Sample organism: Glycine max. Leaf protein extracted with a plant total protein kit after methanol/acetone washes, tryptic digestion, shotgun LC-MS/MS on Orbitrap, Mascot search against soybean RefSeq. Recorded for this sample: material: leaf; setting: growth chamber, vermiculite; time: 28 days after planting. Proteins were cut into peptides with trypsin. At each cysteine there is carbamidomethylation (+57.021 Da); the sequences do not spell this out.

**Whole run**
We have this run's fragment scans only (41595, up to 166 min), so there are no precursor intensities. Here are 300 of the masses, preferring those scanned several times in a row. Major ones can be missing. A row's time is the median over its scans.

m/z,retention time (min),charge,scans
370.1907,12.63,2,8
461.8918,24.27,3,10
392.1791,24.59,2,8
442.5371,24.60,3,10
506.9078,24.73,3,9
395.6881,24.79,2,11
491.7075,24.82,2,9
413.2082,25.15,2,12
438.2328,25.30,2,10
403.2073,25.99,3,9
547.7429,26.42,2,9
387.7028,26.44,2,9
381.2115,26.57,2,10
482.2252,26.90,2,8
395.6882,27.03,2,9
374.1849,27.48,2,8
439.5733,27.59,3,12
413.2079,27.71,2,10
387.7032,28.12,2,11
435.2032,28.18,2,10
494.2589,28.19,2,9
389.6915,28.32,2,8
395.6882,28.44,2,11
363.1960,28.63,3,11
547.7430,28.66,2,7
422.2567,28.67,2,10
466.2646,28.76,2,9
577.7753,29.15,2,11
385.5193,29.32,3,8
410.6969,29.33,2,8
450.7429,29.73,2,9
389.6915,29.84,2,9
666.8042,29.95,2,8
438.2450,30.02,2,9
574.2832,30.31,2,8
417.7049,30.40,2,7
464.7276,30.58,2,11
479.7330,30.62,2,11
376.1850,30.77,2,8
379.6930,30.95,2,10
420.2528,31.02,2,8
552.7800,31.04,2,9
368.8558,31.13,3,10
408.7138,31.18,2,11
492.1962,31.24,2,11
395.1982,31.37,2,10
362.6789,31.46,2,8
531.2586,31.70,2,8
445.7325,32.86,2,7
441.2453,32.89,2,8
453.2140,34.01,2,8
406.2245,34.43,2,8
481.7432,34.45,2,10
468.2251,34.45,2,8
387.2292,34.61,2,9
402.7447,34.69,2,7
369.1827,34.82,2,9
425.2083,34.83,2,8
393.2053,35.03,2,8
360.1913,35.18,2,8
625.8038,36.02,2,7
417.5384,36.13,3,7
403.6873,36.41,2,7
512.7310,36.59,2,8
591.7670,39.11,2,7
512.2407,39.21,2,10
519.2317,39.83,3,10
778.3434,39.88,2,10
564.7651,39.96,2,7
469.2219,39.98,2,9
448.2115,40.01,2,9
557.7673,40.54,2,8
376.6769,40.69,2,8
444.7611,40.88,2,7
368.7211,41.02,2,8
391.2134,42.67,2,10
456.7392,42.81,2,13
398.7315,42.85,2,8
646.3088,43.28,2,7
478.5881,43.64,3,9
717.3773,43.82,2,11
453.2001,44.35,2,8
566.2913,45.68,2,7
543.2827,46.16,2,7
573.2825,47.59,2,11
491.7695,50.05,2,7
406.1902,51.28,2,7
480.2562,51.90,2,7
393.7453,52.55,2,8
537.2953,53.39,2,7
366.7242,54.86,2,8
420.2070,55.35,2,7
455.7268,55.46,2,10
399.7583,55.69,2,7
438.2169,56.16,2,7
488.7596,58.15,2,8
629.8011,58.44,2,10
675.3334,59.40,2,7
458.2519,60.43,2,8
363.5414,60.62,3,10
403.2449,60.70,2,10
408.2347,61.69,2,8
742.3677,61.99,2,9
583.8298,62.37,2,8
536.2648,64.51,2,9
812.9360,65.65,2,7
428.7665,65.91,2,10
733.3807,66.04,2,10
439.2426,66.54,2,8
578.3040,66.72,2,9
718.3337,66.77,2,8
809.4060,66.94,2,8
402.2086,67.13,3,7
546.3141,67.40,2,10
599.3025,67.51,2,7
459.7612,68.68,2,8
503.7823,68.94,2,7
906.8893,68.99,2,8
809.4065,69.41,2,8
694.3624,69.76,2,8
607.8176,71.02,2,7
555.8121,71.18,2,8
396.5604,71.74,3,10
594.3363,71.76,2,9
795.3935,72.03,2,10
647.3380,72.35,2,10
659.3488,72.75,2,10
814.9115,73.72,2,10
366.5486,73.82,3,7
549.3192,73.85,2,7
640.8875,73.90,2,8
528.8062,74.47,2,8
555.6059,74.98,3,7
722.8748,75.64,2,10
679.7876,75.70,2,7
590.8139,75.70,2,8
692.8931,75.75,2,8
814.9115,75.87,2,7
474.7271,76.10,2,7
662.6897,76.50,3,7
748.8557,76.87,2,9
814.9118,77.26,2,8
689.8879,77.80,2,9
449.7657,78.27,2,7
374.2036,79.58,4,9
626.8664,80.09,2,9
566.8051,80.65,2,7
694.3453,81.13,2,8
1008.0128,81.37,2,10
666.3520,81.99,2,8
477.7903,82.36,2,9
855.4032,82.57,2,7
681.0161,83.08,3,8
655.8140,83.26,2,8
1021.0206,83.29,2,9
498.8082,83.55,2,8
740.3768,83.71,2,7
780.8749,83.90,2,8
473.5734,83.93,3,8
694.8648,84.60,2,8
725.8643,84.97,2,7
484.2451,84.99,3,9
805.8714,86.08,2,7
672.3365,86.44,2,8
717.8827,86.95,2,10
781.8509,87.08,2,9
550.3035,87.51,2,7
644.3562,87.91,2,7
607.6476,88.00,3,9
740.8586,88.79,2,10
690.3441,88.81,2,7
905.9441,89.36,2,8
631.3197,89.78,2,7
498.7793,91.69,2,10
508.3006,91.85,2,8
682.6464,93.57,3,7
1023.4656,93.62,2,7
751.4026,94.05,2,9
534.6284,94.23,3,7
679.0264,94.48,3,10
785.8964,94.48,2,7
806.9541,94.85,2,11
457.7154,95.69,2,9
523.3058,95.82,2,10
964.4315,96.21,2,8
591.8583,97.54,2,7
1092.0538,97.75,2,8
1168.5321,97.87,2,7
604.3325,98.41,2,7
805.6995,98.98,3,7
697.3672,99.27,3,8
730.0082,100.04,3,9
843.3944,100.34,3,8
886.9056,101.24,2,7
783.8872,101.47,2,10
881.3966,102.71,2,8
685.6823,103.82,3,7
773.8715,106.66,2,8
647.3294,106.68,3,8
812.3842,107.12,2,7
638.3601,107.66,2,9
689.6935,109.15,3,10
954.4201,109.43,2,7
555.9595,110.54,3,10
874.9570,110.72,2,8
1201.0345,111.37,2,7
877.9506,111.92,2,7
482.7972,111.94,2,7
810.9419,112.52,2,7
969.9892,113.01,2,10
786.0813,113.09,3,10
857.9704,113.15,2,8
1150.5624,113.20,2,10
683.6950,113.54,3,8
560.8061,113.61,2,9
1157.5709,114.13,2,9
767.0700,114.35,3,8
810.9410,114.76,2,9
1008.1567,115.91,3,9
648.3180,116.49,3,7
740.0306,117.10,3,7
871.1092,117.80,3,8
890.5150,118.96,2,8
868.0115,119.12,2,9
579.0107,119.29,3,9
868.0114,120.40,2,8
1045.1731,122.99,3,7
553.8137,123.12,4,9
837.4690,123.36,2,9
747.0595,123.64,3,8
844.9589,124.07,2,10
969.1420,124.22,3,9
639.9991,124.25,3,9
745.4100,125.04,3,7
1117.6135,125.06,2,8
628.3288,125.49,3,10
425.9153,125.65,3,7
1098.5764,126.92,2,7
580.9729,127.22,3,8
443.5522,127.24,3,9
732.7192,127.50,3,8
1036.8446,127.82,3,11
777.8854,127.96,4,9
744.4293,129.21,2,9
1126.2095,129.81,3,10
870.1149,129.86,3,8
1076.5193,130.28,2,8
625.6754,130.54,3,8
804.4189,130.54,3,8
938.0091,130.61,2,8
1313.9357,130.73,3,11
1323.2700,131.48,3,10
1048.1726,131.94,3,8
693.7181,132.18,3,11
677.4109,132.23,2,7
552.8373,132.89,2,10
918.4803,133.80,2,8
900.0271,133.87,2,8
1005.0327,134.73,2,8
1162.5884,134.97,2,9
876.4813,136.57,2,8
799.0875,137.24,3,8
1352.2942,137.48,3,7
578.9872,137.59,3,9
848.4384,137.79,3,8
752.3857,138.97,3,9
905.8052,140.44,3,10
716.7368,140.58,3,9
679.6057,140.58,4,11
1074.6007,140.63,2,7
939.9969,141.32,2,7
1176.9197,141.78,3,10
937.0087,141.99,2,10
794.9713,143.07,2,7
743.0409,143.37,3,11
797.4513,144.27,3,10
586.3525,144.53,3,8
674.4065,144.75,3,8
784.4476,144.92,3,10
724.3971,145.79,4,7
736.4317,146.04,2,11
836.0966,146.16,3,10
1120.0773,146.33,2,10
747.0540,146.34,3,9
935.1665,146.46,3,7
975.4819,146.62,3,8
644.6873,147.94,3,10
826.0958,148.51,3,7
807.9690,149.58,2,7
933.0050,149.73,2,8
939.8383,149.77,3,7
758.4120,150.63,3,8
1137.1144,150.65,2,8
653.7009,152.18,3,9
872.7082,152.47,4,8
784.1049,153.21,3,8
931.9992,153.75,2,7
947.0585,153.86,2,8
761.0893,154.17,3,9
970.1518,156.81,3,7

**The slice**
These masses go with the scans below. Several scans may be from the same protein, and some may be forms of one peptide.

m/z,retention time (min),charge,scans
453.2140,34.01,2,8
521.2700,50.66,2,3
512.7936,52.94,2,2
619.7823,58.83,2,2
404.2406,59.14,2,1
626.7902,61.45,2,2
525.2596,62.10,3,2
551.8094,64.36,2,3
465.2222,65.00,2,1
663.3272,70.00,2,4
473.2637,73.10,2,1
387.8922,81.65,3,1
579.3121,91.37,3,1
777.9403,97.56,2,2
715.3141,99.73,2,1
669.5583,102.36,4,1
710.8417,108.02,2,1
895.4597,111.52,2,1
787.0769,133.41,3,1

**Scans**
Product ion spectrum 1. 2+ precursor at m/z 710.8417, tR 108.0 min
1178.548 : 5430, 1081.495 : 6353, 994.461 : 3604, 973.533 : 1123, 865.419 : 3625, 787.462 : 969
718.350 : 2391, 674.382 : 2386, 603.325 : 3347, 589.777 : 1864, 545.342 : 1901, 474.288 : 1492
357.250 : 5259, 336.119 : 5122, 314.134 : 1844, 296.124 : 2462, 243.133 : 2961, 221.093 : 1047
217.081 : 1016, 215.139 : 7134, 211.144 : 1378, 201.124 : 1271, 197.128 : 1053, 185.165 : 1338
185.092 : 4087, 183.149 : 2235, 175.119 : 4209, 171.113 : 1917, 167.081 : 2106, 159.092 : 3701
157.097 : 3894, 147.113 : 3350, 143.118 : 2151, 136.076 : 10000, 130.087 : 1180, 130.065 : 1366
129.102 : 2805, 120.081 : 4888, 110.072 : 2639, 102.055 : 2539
Peptide: LEPSEFDEWIR (confident, 99%)
Protein: EF-hand domain-containing protein (LOC100527568, I1LGL7)
Identified fragments: 215.14 is a2+; 1081.50 is y8+; 1178.55 is y9+; 120.08 is imm(F); 175.12 is y1+; 185.09 is internal-PS; 157.10 is internal-PS-CO; 159.09 is imm(W); 865.42 is y6+; 994.46 is y7+; 603.33 is y4+; 243.13 is b2+; 102.06 is imm(E); 296.12 is internal-EPS-H2O; 718.35 is y5+; 167.08 is internal-PS-H2O; 589.78 is y9++; 314.13 is internal-EPS; 217.08 is internal-SE

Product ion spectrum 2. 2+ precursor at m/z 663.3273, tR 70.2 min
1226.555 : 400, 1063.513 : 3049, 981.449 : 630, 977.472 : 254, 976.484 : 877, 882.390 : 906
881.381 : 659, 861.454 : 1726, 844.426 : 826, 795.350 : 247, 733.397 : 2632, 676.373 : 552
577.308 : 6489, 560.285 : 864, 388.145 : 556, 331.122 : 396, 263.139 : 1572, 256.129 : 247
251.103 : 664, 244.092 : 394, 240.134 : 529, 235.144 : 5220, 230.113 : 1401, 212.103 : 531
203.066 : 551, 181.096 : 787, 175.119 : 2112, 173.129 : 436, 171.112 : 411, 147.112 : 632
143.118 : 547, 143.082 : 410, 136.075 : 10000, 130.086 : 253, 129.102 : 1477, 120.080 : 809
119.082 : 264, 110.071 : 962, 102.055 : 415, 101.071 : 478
Peptide: VYSDQGVPASFR (confident, 99%)
Protein: CBM20 domain-containing protein (GLYMA_10G298000, A0A0R0I7Q2)
Identified fragments: 136.08 is imm(Y); 577.31 is y5+; 235.14 is a2+; 1063.51 is y10+; 733.40 is y7+; 175.12 is y1+; 861.45 is y8+; 263.14 is b2+; 976.48 is y9+; 560.29 is y5-NH3+; 844.43 is y8-NH3+; 120.08 is imm(F); 251.10 is internal-YS; 388.15 is internal-SDQG; 676.37 is y6+; 203.07 is internal-SD; 101.07 is imm(Q); 331.12 is internal-SDQ; 244.09 is internal-DQ; 256.13 is internal-PAS

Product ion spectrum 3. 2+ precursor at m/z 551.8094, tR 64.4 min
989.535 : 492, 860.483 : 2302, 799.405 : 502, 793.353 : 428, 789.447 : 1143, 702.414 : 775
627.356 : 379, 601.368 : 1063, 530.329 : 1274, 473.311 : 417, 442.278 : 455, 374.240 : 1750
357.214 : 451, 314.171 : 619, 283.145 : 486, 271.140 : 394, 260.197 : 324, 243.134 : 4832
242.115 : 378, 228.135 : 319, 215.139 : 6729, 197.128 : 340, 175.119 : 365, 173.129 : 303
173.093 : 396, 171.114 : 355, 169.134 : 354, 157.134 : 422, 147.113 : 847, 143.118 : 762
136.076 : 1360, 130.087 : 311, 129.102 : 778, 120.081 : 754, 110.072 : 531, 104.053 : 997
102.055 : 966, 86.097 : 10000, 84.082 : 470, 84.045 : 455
Peptide: LEASTAGVNLK (confident, 99%)
Protein: CBM20 domain-containing protein (GLYMA_10G298000, A0A0R0I7Q2)
Identified fragments: 86.10 is imm(L/I); 215.14 is a2+; 243.13 is b2+; 860.48 is y9+; 374.24 is y3+; 530.33 is y5+; 789.45 is y8+; 601.37 is y6+; 102.06 is imm(E); 147.11 is y1+; 129.10 is y1-H2O+; 702.41 is y7+; 314.17 is b3+; 989.54 is y10+; 84.08 is imm(K-NH3); 84.05 is imm(E-H2O); 357.21 is y3-NH3+; 473.31 is y4+; 173.09 is internal-TA; 271.14 is internal-GVN; 260.20 is y2+; 228.14 is internal-NL; 130.09 is y1-NH3+

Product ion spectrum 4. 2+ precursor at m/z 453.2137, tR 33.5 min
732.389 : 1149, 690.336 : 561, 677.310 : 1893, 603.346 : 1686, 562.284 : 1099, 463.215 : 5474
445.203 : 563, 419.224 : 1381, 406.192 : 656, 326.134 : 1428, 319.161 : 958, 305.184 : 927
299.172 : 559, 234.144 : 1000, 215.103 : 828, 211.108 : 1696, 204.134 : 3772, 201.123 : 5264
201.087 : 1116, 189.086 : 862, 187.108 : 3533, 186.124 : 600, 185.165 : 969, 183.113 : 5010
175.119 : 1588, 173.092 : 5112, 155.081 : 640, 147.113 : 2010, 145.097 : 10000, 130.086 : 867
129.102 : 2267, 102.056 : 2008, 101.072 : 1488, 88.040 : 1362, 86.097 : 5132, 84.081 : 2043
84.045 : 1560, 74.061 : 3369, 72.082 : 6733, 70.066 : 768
Peptide: EVDVGSDGK (confident, 99%)
Protein: EF-hand domain-containing protein (LOC100527568, I1LGL7)
Identified fragments: 72.08 is imm(V); 463.22 is y5+; 201.12 is a2+; 204.13 is y2+; 187.11 is y2-NH3+; 129.10 is y1-H2O+; 84.08 is imm(K-NH3); 147.11 is y1+; 102.06 is a1+; 677.31 is y7+; 211.11 is b2-H2O+; 84.05 is imm(E-H2O); 326.13 is b3-H2O+; 88.04 is imm(D); 562.28 is y6+; 319.16 is y3+; 130.09 is y1-NH3+; 215.10 is internal-VD; 406.19 is y4+; 186.12 is y2-H2O+; 445.20 is y5-H2O+
Probably mixed in: TAEAINASK, 2+, precursor 452.74. Ions: 173.09 is b2+; 234.14 is y2+; 305.18 is y3+; 419.22 is y4+; 603.35 is y6+; 732.39 is y7+

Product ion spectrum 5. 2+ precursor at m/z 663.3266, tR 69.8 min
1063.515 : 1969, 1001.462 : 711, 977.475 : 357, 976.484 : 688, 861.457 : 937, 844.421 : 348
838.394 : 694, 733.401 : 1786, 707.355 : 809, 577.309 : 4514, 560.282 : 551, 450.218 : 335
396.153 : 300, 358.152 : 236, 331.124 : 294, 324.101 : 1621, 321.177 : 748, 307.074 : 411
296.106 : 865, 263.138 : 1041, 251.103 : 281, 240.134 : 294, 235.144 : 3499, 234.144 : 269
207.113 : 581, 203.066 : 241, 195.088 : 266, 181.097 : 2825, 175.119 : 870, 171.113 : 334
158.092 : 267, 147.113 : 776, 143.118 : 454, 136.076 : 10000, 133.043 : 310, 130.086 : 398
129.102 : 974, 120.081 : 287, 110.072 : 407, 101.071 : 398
Same precursor as scan 2 and at about the same time. Shared peaks include scan 2's b2+, y1+, y5+, y7+, y8+, y9+ and y10+.
Peptide: VYSDQGVPASFR (confident, 99%)
Protein: CBM20 domain-containing protein (GLYMA_10G298000, A0A0R0I7Q2)
Identified fragments: 136.08 is imm(Y); 577.31 is y5+; 235.14 is a2+; 1063.52 is y10+; 733.40 is y7+; 263.14 is b2+; 861.46 is y8+; 175.12 is y1+; 976.48 is y9+; 560.28 is y5-NH3+; 101.07 is imm(Q); 331.12 is internal-SDQ; 120.08 is imm(F); 251.10 is internal-YS; 158.09 is y1-NH3+; 203.07 is internal-SD

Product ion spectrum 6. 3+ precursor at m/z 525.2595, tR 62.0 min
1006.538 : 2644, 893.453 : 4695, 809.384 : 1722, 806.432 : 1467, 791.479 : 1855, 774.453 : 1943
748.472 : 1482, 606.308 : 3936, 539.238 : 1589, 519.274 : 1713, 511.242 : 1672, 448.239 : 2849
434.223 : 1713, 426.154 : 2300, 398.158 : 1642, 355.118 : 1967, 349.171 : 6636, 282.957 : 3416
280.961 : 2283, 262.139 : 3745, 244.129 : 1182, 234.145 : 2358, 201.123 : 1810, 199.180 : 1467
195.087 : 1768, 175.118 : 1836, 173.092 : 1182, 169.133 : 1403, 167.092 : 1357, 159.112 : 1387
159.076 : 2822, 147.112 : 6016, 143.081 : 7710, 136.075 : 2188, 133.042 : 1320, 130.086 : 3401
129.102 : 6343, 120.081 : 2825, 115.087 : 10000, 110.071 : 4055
Peptide: AAACGHLSSLSAVSDK (confident, 99%)
Protein: CBM20 domain-containing protein (GLYMA_10G298000, A0A0R0I7Q2)
Identified fragments: 115.09 is a2+; 143.08 is b2+; 349.17 is y3+; 129.10 is y1-H2O+; 147.11 is y1+; 893.45 is y9+; 110.07 is imm(H); 606.31 is y6+; 262.14 is y2+; 130.09 is y1-NH3+; 448.24 is y4+; 159.08 is internal-SA; 1006.54 is y10+; 426.15 is internal-ACGH; 355.12 is internal-CGH; 201.12 is internal-LS; 195.09 is internal-GH; 519.27 is y5+; 167.09 is internal-GH-CO; 133.04 is imm(C(cam)); 244.13 is y2-H2O+

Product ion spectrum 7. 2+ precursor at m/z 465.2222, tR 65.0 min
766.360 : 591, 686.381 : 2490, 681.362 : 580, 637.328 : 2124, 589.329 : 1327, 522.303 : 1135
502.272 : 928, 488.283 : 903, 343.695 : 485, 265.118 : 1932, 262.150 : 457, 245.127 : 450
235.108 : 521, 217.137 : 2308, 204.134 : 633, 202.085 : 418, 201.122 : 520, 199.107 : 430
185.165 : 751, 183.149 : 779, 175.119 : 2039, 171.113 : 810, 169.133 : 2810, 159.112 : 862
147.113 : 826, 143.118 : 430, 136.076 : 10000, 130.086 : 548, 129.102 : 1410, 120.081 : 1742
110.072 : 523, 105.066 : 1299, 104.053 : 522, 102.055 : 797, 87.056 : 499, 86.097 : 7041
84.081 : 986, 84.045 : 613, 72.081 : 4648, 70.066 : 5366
Peptide: YEDFISR (confident, 99%)
Protein: EF-hand domain-containing protein (LOC100527568, I1LGL7)
Identified fragments: 136.08 is imm(Y); 86.10 is imm(L/I); 637.33 is y5+; 175.12 is y1+; 265.12 is a2+; 120.08 is imm(F); 522.30 is y4+; 102.06 is imm(E); 84.05 is imm(E-H2O); 201.12 is internal-IS; 262.15 is y2+; 245.13 is y2-NH3+

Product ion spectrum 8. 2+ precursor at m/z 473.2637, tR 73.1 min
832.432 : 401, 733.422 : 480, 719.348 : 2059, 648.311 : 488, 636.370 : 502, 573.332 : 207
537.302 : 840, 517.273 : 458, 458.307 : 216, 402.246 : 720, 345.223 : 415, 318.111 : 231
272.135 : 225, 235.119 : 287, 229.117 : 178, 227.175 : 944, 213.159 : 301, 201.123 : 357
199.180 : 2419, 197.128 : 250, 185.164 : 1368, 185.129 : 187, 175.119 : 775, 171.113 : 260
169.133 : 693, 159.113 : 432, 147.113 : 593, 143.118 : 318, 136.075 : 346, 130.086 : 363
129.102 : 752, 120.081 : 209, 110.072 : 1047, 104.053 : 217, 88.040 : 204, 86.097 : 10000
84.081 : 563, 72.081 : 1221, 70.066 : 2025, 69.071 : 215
Peptide: ILAMDINR (confident, 99%)
Protein: caffeoyl-CoA O-methyltransferase (LOC100811247, I1JE07)
Identified fragments: 86.10 is imm(L/I); 199.18 is a2+; 719.35 is y6+; 227.18 is b2+; 175.12 is y1+; 402.25 is y3+; 648.31 is y5+; 517.27 is y4+; 832.43 is y7+; 201.12 is internal-DI-CO; 318.11 is internal-AMD; 272.14 is y2-NH3+; 104.05 is imm(M); 88.04 is imm(D); 185.13 is internal-LA; 229.12 is internal-DI

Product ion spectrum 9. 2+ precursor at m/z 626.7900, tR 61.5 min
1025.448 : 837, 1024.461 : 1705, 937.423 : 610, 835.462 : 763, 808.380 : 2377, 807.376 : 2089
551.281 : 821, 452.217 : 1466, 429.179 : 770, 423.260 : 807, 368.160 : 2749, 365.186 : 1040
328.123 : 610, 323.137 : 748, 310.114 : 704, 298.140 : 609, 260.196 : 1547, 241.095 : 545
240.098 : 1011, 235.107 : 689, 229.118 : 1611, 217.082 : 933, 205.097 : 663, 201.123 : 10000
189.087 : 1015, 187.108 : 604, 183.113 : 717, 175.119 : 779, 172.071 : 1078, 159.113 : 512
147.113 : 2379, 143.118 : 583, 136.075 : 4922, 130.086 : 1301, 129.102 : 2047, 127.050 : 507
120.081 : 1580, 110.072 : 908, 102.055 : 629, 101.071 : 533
Peptide: DLSEEQVSSMK (confident, 99%)
Protein: a variant or close relative of EF-hand domain-containing protein (LOC100527568, I1LGL7)
Identified fragments: 201.12 is a2+; 147.11 is y1+; 808.38 is y7+; 129.10 is y1-H2O+; 1024.46 is y9+; 229.12 is b2+; 452.22 is y4+; 130.09 is y1-NH3+; 365.19 is y3+; 189.09 is internal-SE-CO; 217.08 is internal-SE; 551.28 is y5+; 102.06 is imm(E); 937.42 is y8+; 298.14 is b3-H2O+; 187.11 is internal-VS; 101.07 is imm(Q); 159.11 is internal-VS-CO

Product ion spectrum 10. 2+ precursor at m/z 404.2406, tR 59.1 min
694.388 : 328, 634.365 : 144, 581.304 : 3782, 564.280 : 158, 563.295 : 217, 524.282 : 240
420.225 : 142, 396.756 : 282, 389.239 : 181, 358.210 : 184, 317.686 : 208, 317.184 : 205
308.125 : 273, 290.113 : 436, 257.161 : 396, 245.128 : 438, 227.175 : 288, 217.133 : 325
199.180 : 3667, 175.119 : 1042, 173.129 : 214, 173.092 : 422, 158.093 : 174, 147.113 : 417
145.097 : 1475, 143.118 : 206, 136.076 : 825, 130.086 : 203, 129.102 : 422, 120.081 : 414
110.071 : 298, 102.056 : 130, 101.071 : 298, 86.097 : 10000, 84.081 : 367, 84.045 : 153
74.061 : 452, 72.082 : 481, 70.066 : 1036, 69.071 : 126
Peptide: LIGSYVR (confident, 98%)
Protein: CBM20 domain-containing protein (GLYMA_10G298000, A0A0R0I7Q2)
Identified fragments: 86.10 is imm(L/I); 581.30 is y5+; 199.18 is a2+; 175.12 is y1+; 136.08 is imm(Y); 72.08 is imm(V); 290.11 is internal-GSY-H2O; 257.16 is y2-NH3+; 694.39 is y6+; 227.18 is b2+; 308.13 is internal-GSY; 524.28 is y4+; 563.30 is y5-H2O+; 158.09 is y1-NH3+; 564.28 is y5-NH3+; 420.23 is y3-NH3+

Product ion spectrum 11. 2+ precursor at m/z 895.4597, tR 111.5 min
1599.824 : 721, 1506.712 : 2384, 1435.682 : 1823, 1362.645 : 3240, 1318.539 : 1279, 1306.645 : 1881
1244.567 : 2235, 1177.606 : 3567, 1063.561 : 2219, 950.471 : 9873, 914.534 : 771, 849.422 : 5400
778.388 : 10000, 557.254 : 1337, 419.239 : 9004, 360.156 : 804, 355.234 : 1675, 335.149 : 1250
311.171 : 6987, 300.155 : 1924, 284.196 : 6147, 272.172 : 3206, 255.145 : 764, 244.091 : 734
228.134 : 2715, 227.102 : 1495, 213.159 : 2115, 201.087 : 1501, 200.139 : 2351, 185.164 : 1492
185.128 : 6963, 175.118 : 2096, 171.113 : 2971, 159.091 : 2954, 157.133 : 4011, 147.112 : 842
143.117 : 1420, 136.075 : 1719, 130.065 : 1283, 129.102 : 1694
Peptide: AIVAEENLTAPFDFPR (confident, 99%)
Protein: EF-hand domain-containing protein (LOC100527568, I1LGL7)
Identified fragments: 778.39 is y6+; 950.47 is y8+; 419.24 is y3+; 185.13 is b2+; 284.20 is b3+; 849.42 is y7+; 157.13 is a2+; 1177.61 is y10+; 272.17 is y2+; 171.11 is internal-VA; 228.13 is internal-NL; 1506.71 is y13+; 200.14 is internal-NL-CO; 1063.56 is y9+; 213.16 is internal-IV; 175.12 is y1+; 300.16 is internal-VAE; 1306.65 is y11+; 1435.68 is y12+; 355.23 is b4+; 201.09 is internal-AE; 185.16 is internal-IV-CO; 143.12 is internal-VA-CO; 360.16 is internal-PFD; 255.15 is y2-NH3+; 244.09 is internal-EN

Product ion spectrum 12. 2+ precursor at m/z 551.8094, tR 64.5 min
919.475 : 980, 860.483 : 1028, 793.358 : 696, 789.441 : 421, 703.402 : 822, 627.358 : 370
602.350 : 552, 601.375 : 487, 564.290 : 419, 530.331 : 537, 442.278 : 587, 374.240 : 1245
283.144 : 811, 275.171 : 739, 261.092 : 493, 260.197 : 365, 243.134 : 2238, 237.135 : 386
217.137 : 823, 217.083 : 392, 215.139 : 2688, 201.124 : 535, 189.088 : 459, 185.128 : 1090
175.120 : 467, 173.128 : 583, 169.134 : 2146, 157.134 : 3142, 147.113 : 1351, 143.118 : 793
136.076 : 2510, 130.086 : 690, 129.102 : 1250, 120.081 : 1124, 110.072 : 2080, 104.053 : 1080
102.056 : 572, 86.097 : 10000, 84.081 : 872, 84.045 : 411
The same precursor as scan 3 and at about the same time. Shared peaks include that scan's b2+, y1+, y2+, y3+, y5+, y8+ and y9+.
Peptide: LEASTAGVNLK (confident, 99%)
Protein: CBM20 domain-containing protein (GLYMA_10G298000, A0A0R0I7Q2)
Identified fragments: 86.10 is imm(L/I); 215.14 is a2+; 243.13 is b2+; 147.11 is y1+; 129.10 is y1-H2O+; 374.24 is y3+; 860.48 is y9+; 84.08 is imm(K-NH3); 130.09 is y1-NH3+; 102.06 is imm(E); 530.33 is y5+; 189.09 is internal-ST; 789.44 is y8+; 84.05 is imm(E-H2O); 260.20 is y2+

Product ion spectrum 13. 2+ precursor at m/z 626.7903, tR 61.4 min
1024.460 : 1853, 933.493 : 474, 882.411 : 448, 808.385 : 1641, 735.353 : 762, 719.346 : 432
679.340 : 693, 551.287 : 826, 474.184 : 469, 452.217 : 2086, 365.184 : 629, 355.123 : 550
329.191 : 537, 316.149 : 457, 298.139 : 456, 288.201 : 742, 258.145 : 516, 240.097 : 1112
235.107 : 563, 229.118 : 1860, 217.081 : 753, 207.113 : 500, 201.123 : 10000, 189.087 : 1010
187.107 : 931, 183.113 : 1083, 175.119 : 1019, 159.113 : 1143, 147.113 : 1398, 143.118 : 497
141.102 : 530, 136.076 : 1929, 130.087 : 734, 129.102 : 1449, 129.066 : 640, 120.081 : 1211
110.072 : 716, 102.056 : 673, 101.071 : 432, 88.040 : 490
The same precursor as scan 9 and at about the same time. Recurring here: scan 9's b2+, y1+, y3+, y4+, y5+, y7+ and y9+.
Peptide: DLSEEQVSSMK (confident, 99%)
Protein: a variant or close relative of EF-hand domain-containing protein (LOC100527568, I1LGL7)
Identified fragments: 201.12 is a2+; 452.22 is y4+; 229.12 is b2+; 1024.46 is y9+; 808.39 is y7+; 129.10 is y1-H2O+; 147.11 is y1+; 159.11 is internal-VS-CO; 189.09 is internal-SE-CO; 187.11 is internal-VS; 551.29 is y5+; 217.08 is internal-SE; 130.09 is y1-NH3+; 679.34 is y6+; 102.06 is imm(E); 365.18 is y3+; 88.04 is a1+; 474.18 is internal-SEEQ; 316.15 is b3+; 298.14 is b3-H2O+; 101.07 is imm(Q)

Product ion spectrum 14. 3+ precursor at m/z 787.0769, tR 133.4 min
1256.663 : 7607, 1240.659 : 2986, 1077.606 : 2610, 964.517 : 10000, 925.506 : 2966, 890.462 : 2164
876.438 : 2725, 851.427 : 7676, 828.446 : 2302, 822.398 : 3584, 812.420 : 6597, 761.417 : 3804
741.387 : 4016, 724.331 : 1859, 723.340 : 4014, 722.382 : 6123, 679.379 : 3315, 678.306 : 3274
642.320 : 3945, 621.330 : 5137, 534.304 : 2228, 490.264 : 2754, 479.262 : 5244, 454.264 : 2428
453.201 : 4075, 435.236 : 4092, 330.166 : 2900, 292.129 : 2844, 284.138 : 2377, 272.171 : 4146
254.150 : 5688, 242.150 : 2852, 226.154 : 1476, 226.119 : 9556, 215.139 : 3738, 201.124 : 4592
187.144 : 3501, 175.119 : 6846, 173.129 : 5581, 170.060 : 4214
Peptide: SLLQSDALYQYILETSVYPR (confident, 99%)
Protein: caffeoyl-CoA O-methyltransferase (LOC100811247, I1JE07)
Identified fragments: 964.52 is y8+; 851.43 is y7+; 175.12 is y1+; 722.38 is y6+; 173.13 is a2+; 621.33 is y5+; 201.12 is b2+; 272.17 is y2+; 435.24 is y3+; 1240.66 is y10+; 1077.61 is y9+; 828.45 is b8+; 534.30 is y4+

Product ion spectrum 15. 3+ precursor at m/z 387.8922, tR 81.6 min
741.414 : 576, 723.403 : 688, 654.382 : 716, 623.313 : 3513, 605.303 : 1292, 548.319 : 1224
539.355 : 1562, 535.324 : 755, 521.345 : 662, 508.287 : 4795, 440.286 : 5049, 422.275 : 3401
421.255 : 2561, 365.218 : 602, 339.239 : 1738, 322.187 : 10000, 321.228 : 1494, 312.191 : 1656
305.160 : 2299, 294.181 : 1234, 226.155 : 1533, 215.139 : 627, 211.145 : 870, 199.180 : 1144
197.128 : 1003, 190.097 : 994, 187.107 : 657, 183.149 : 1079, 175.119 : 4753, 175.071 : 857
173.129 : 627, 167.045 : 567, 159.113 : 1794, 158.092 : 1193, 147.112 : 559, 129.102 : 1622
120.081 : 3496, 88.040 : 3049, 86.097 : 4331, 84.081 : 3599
Peptide: KPLTVDSVFR (confident, 99%)
Protein: CBM20 domain-containing protein (GLYMA_10G298000, A0A0R0I7Q2)
Identified fragments: 322.19 is y2+; 440.29 is b4+; 508.29 is y4+; 175.12 is y1+; 86.10 is imm(L/I); 84.08 is imm(K-NH3); 623.31 is y5+; 120.08 is imm(F); 422.28 is b4-H2O+; 88.04 is imm(D); 421.26 is y3+; 305.16 is y2-NH3+; 159.11 is internal-SV-CO; 339.24 is b3+; 312.19 is internal-PLT; 539.36 is b5+; 226.16 is b2+; 321.23 is b3-H2O+; 605.30 is y5-H2O+; 294.18 is internal-PLT-H2O; 158.09 is y1-NH3+; 183.15 is internal-PL-CO; 197.13 is internal-LT-H2O; 211.15 is internal-PL; 654.38 is b6+; 723.40 is b7-H2O+; 521.35 is b5-H2O+; 187.11 is internal-SV; 215.14 is internal-LT; 741.41 is b7+

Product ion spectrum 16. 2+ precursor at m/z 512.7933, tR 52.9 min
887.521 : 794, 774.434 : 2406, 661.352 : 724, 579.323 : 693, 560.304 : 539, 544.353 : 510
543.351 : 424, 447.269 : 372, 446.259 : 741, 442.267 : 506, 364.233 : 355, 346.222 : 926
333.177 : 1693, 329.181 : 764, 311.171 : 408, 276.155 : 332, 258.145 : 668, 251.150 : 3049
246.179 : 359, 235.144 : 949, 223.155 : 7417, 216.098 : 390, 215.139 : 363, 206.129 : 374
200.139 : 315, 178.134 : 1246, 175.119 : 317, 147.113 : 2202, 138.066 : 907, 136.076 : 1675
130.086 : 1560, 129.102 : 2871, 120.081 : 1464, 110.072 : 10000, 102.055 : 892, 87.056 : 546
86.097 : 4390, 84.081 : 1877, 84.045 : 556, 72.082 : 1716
Peptide: HILTNIGEK (confident, 99%)
Protein: EF-hand domain-containing protein (LOC100527568, I1LGL7)
Identified fragments: 110.07 is imm(H); 223.16 is a2+; 86.10 is imm(L/I); 251.15 is b2+; 129.10 is y1-H2O+; 774.43 is y7+; 147.11 is y1+; 84.08 is imm(K-NH3); 333.18 is y3+; 130.09 is y1-NH3+; 346.22 is b3-H2O+; 102.06 is imm(E); 887.52 is y8+; 329.18 is internal-LTN; 446.26 is y4+; 661.35 is y6+; 579.32 is b5+; 258.15 is y2-H2O+; 84.05 is imm(E-H2O); 87.06 is imm(N); 560.30 is y5+; 442.27 is internal-ILTN; 311.17 is internal-LTN-H2O; 216.10 is internal-TN; 447.27 is b4-H2O+; 215.14 is internal-LT; 364.23 is b3+; 276.16 is y2+

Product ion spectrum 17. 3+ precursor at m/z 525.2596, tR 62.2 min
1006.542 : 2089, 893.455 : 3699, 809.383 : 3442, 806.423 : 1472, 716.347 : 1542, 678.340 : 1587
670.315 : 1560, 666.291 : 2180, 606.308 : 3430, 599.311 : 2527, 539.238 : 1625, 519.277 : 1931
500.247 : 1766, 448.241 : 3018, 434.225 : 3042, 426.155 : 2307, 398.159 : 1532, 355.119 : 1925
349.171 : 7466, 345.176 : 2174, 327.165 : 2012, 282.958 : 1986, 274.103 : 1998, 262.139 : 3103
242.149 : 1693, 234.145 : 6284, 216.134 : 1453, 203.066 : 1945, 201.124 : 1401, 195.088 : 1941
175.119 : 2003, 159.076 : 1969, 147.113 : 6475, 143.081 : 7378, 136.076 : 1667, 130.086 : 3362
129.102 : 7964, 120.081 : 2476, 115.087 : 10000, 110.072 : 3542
The same precursor as scan 6 and at about the same time. Recurring here: that scan's y1+, y2+, y3+, y4+, y5+, y6+, y9+ and y10+.
Peptide: AAACGHLSSLSAVSDK (confident, 99%)
Protein: CBM20 domain-containing protein (GLYMA_10G298000, A0A0R0I7Q2)
Identified fragments: 115.09 is a2+; 129.10 is y1-H2O+; 349.17 is y3+; 143.08 is b2+; 147.11 is y1+; 893.46 is y9+; 110.07 is imm(H); 606.31 is y6+; 130.09 is y1-NH3+; 262.14 is y2+; 448.24 is y4+; 426.16 is internal-ACGH; 345.18 is internal-SAVS; 1006.54 is y10+; 159.08 is internal-SA; 203.07 is internal-SD; 195.09 is internal-GH; 519.28 is y5+; 355.12 is internal-CGH; 716.35 is y14++; 806.42 is y8+; 201.12 is internal-LS

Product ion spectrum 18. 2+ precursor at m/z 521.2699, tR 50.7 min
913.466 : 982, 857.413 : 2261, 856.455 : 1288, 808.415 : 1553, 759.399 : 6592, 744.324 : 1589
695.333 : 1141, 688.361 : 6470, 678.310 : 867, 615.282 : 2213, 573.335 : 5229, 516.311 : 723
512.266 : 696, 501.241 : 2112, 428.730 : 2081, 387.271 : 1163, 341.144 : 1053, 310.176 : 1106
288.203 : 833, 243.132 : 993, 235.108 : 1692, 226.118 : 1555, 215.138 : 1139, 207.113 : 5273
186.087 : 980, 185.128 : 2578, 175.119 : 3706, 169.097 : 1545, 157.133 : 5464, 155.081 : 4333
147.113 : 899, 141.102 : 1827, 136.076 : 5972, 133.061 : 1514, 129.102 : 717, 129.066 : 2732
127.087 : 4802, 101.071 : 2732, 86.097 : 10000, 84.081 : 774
Peptide: GAGPADGEVIR (confident, 99%)
Protein: CBM20 domain-containing protein (GLYMA_10G298000, A0A0R0I7Q2)
Identified fragments: 86.10 is imm(L/I); 759.40 is y7+; 688.36 is y6+; 573.34 is y5+; 127.09 is internal-GP-CO; 155.08 is internal-GP; 175.12 is y1+; 101.07 is a2+; 129.07 is b2+; 428.73 is y8++; 141.10 is internal-PA-CO; 226.12 is internal-AGP; 169.10 is internal-PA; 856.46 is y8+; 387.27 is y3+; 341.14 is internal-GPAD; 913.47 is y9+; 186.09 is b3+; 288.20 is y2+; 516.31 is y4+; 512.27 is p-H2O++

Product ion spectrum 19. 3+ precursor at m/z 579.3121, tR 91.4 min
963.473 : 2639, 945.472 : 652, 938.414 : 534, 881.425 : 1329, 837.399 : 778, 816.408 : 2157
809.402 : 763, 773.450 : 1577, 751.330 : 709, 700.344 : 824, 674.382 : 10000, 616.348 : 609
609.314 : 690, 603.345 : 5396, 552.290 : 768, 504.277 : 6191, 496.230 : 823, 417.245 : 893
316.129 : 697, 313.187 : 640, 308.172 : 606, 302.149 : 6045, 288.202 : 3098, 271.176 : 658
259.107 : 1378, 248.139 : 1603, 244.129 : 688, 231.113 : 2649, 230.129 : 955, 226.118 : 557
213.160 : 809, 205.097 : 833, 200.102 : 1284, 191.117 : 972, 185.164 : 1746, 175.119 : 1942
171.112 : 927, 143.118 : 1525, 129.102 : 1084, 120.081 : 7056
Peptide: VLDKDSTGFVAVSELR (confident, 99%)
Protein: EF-hand domain-containing protein (LOC100527568, I1LGL7)
Identified fragments: 674.38 is y6+; 120.08 is imm(F); 504.28 is y4+; 603.35 is y5+; 288.20 is y2+; 963.47 is b9+; 816.41 is b8+; 175.12 is y1+; 185.16 is a2+; 773.45 is y7+; 143.12 is internal-VA-CO; 171.11 is internal-VA; 417.25 is y3+; 205.10 is internal-GF; 213.16 is b2+; 244.13 is y4-NH3++; 271.18 is y2-NH3+; 945.47 is b9-H2O+

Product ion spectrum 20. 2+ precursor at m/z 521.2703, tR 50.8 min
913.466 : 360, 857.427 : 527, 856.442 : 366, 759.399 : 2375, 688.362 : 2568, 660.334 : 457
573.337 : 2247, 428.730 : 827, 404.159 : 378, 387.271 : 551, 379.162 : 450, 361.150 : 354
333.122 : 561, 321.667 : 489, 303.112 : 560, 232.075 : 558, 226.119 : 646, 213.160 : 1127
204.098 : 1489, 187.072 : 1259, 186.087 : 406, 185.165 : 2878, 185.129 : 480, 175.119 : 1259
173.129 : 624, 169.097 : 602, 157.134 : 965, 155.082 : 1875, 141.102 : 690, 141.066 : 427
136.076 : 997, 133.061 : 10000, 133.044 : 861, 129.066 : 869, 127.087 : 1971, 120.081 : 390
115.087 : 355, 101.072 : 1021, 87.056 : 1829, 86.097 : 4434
Same precursor as scan 18 and at about the same time. Shared peaks include that scan's b3+, y1+, y3+, y5+, y6+, y7+, y8++ and y9+.
Peptide: GAGPADGEVIR (confident, 99%)
Protein: CBM20 domain-containing protein (GLYMA_10G298000, A0A0R0I7Q2)
Identified fragments: 86.10 is imm(L/I); 688.36 is y6+; 759.40 is y7+; 573.34 is y5+; 175.12 is y1+; 101.07 is a2+; 129.07 is b2+; 428.73 is y8++; 226.12 is internal-AGP; 387.27 is y3+; 186.09 is b3+; 913.47 is y9+

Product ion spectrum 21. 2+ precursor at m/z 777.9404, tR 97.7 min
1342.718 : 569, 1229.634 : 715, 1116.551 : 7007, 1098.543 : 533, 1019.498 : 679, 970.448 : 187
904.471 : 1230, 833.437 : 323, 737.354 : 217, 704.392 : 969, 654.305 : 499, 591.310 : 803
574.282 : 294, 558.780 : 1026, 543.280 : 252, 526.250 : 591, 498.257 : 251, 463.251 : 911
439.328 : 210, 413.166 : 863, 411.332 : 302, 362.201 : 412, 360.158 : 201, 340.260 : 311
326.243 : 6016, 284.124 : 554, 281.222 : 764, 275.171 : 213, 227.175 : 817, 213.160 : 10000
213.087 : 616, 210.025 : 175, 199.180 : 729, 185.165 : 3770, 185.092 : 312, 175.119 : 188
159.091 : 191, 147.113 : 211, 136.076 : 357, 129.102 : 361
Peptide: VILLPDAELQTSGAK (confident, 99%)
Protein: CBM20 domain-containing protein (GLYMA_10G298000, A0A0R0I7Q2)
Identified fragments: 213.16 is b2+; 1116.55 is y11+; 326.24 is b3+; 185.17 is a2+; 904.47 is y9+; 558.78 is y11++; 704.39 is y7+; 463.25 is y5+; 413.17 is internal-PDAE; 227.18 is internal-IL; 591.31 is y6+; 199.18 is internal-IL-CO; 1229.63 is y12+; 1019.50 is y10+; 213.09 is internal-PD; 526.25 is internal-PDAEL; 1342.72 is y13+; 284.12 is internal-PDA; 1098.54 is y11-H2O+; 654.31 is internal-PDAELQ; 362.20 is y4+; 129.10 is y1-H2O+; 833.44 is y8+; 185.09 is internal-PD-CO; 340.26 is internal-ILL; 411.33 is a4+; 574.28 is y6-NH3+; 275.17 is y3+; 147.11 is y1+; 439.33 is b4+

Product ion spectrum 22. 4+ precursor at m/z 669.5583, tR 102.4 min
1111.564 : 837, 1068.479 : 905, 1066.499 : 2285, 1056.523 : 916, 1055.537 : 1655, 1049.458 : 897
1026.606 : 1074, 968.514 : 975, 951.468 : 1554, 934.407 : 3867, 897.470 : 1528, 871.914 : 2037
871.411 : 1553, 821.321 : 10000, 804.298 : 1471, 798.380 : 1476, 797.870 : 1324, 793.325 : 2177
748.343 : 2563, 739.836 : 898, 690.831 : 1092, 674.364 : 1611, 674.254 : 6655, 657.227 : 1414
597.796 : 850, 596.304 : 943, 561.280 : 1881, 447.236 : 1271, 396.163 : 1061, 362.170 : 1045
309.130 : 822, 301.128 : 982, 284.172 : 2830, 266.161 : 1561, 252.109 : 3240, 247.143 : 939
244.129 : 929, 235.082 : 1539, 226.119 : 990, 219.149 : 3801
Peptide: NHGSYDFIFVDADKDNYLNYHK (confident, 99%)
Protein: caffeoyl-CoA O-methyltransferase (LOC100811247, I1JE07)
Identified fragments: 821.32 is b7+; 674.25 is b6+; 934.41 is b8+; 219.15 is internal-FV-CO; 252.11 is b2+; 284.17 is y2+; 748.34 is y12++; 1066.50 is y8+; 793.33 is a7+; 871.91 is y14++ isotope; 561.28 is y4+; 674.36 is y5+; 266.16 is y2-H2O+; 951.47 is y7+; 871.41 is y14++; 235.08 is b2-NH3+; 804.30 is b7-NH3+; 657.23 is b6-NH3+; 797.87 is y13++; 447.24 is y3+; 690.83 is y11++; 396.16 is b4+; 362.17 is internal-FVD; 301.13 is internal-YH; 247.14 is internal-FV; 244.13 is internal-DK; 739.84 is y12-NH3++; 1049.46 is y8-NH3+; 597.80 is y9++; 309.13 is b3+

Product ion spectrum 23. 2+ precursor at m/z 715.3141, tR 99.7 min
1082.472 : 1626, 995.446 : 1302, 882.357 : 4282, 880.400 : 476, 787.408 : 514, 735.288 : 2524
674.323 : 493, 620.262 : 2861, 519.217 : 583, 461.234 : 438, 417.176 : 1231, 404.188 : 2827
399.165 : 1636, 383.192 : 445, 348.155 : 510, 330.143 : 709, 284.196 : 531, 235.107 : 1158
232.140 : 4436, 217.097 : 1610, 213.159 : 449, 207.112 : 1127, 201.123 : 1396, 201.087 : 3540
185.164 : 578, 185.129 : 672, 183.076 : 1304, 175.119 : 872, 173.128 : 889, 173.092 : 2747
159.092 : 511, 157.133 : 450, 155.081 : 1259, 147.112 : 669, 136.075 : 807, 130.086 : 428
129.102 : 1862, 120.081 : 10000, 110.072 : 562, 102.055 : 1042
Peptide: EAFSLFDTDGDGR (confident, 99%)
Protein: EF-hand domain-containing protein (LOC100527568, I1LGL7)
Identified fragments: 120.08 is imm(F); 232.14 is y2+; 882.36 is y8+; 201.09 is b2+; 620.26 is y6+; 404.19 is y4+; 173.09 is a2+; 735.29 is y7+; 1082.47 is y10+; 217.10 is internal-FS-H2O; 201.12 is internal-SL; 183.08 is b2-H2O+; 995.45 is y9+; 417.18 is b4-H2O+; 235.11 is internal-FS; 207.11 is internal-FS-CO; 102.06 is a1+; 173.13 is internal-SL-CO; 175.12 is y1+; 330.14 is b3-H2O+; 519.22 is y5+; 348.16 is b3+

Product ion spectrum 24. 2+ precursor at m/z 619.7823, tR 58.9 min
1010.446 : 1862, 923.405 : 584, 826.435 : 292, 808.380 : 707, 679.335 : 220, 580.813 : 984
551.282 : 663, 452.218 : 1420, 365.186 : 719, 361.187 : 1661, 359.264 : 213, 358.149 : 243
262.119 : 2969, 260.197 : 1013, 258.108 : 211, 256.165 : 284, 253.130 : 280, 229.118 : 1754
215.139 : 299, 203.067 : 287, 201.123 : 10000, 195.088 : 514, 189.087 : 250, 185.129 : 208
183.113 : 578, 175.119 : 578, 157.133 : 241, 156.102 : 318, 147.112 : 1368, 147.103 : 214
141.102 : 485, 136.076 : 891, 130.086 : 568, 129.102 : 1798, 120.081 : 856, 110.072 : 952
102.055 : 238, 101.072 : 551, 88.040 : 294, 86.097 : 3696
Peptide: DLSDEQVSSMK (confident, 99%)
Protein: EF-hand domain-containing protein (LOC100527568, I1LGL7)
Identified fragments: 201.12 is a2+; 86.10 is imm(L/I); 1010.45 is y9+; 129.10 is y1-H2O+; 229.12 is b2+; 452.22 is y4+; 147.11 is y1+; 365.19 is y3+; 808.38 is y7+; 551.28 is y5+; 923.41 is y8+; 130.09 is y1-NH3+; 101.07 is imm(Q); 88.04 is a1+; 203.07 is internal-SD; 102.06 is imm(E); 679.34 is y6+; 258.11 is internal-EQ

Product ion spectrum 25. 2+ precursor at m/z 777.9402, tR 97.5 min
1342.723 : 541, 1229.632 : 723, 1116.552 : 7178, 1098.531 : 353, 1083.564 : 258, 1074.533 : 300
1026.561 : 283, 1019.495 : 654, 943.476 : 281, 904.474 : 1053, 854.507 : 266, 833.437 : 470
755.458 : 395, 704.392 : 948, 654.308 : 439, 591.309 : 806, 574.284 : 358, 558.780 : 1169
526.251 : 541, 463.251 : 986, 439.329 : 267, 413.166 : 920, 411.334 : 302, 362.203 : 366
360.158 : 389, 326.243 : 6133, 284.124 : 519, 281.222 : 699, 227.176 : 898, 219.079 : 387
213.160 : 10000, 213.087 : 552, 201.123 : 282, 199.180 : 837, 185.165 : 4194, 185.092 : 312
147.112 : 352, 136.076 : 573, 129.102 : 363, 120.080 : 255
Same precursor as scan 21 and at about the same time. Shared peaks include scan 21's y7+, y8+, y9+, y10+, y11+, y11++, y12+ and y13+.
Peptide: VILLPDAELQTSGAK (confident, 99%)
Protein: CBM20 domain-containing protein (GLYMA_10G298000, A0A0R0I7Q2)
Identified fragments: 213.16 is b2+; 1116.55 is y11+; 326.24 is b3+; 185.17 is a2+; 558.78 is y11++; 904.47 is y9+; 463.25 is y5+; 704.39 is y7+; 413.17 is internal-PDAE; 227.18 is internal-IL; 199.18 is internal-IL-CO; 591.31 is y6+; 1229.63 is y12+; 1019.50 is y10+; 213.09 is internal-PD; 1342.72 is y13+; 526.25 is internal-PDAEL; 284.12 is internal-PDA; 833.44 is y8+; 654.31 is internal-PDAELQ; 362.20 is y4+; 129.10 is y1-H2O+; 574.28 is y6-NH3+; 147.11 is y1+; 185.09 is internal-PD-CO; 411.33 is a4+; 201.12 is y2-NH3+; 439.33 is b4+

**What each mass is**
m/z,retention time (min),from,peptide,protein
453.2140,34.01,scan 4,EVDVGSDGK,EF-hand domain-containing protein (I1LGL7)
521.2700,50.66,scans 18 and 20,GAGPADGEVIR,CBM20 domain-containing protein (A0A0R0I7Q2)
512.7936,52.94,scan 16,HILTNIGEK,EF-hand domain-containing protein (I1LGL7)
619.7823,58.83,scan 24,DLSDEQVSSMK,EF-hand domain-containing protein (I1LGL7)
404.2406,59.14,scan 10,LIGSYVR,CBM20 domain-containing protein (A0A0R0I7Q2)
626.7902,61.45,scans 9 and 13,DLSEEQVSSMK,a variant or close relative of EF-hand domain-containing protein (I1LGL7)
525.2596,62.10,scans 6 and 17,AAACGHLSSLSAVSDK,CBM20 domain-containing protein (A0A0R0I7Q2)
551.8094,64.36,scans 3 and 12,LEASTAGVNLK,CBM20 domain-containing protein (A0A0R0I7Q2)
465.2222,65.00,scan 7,YEDFISR,EF-hand domain-containing protein (I1LGL7)
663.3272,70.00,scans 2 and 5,VYSDQGVPASFR,CBM20 domain-containing protein (A0A0R0I7Q2)
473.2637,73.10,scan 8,ILAMDINR,caffeoyl-CoA O-methyltransferase (I1JE07)
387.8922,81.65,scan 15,KPLTVDSVFR,CBM20 domain-containing protein (A0A0R0I7Q2)
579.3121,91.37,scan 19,VLDKDSTGFVAVSELR,EF-hand domain-containing protein (I1LGL7)
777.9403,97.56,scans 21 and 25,VILLPDAELQTSGAK,CBM20 domain-containing protein (A0A0R0I7Q2)
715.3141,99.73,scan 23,EAFSLFDTDGDGR,EF-hand domain-containing protein (I1LGL7)
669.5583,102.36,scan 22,NHGSYDFIFVDADKDNYLNYHK,caffeoyl-CoA O-methyltransferase (I1JE07)
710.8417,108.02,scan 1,LEPSEFDEWIR,EF-hand domain-containing protein (I1LGL7)
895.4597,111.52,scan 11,AIVAEENLTAPFDFPR,EF-hand domain-containing protein (I1LGL7)
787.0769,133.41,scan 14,SLLQSDALYQYILETSVYPR,caffeoyl-CoA O-methyltransferase (I1JE07)

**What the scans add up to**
- Scans 1, 4, 7, 9, 11, 13, 16, 19, 23 and 24: 9 peptides of EF-hand domain-containing protein (LOC100527568, I1LGL7) or of its close relatives.
- Scans 2, 3, 5, 6, 10, 12, 15, 17, 18, 20, 21 and 25: 7 peptides of CBM20 domain-containing protein (GLYMA_10G298000, A0A0R0I7Q2). These scans cover residues 777-794, 826-868, 1087-1097 and 1105-1114 of its 1157 residues.
- Scans 8, 14 and 22: 3 peptides of caffeoyl-CoA O-methyltransferase (LOC100811247, I1JE07). These scans cover residues 100-119, 185-192 and 231-252 of its 325 residues.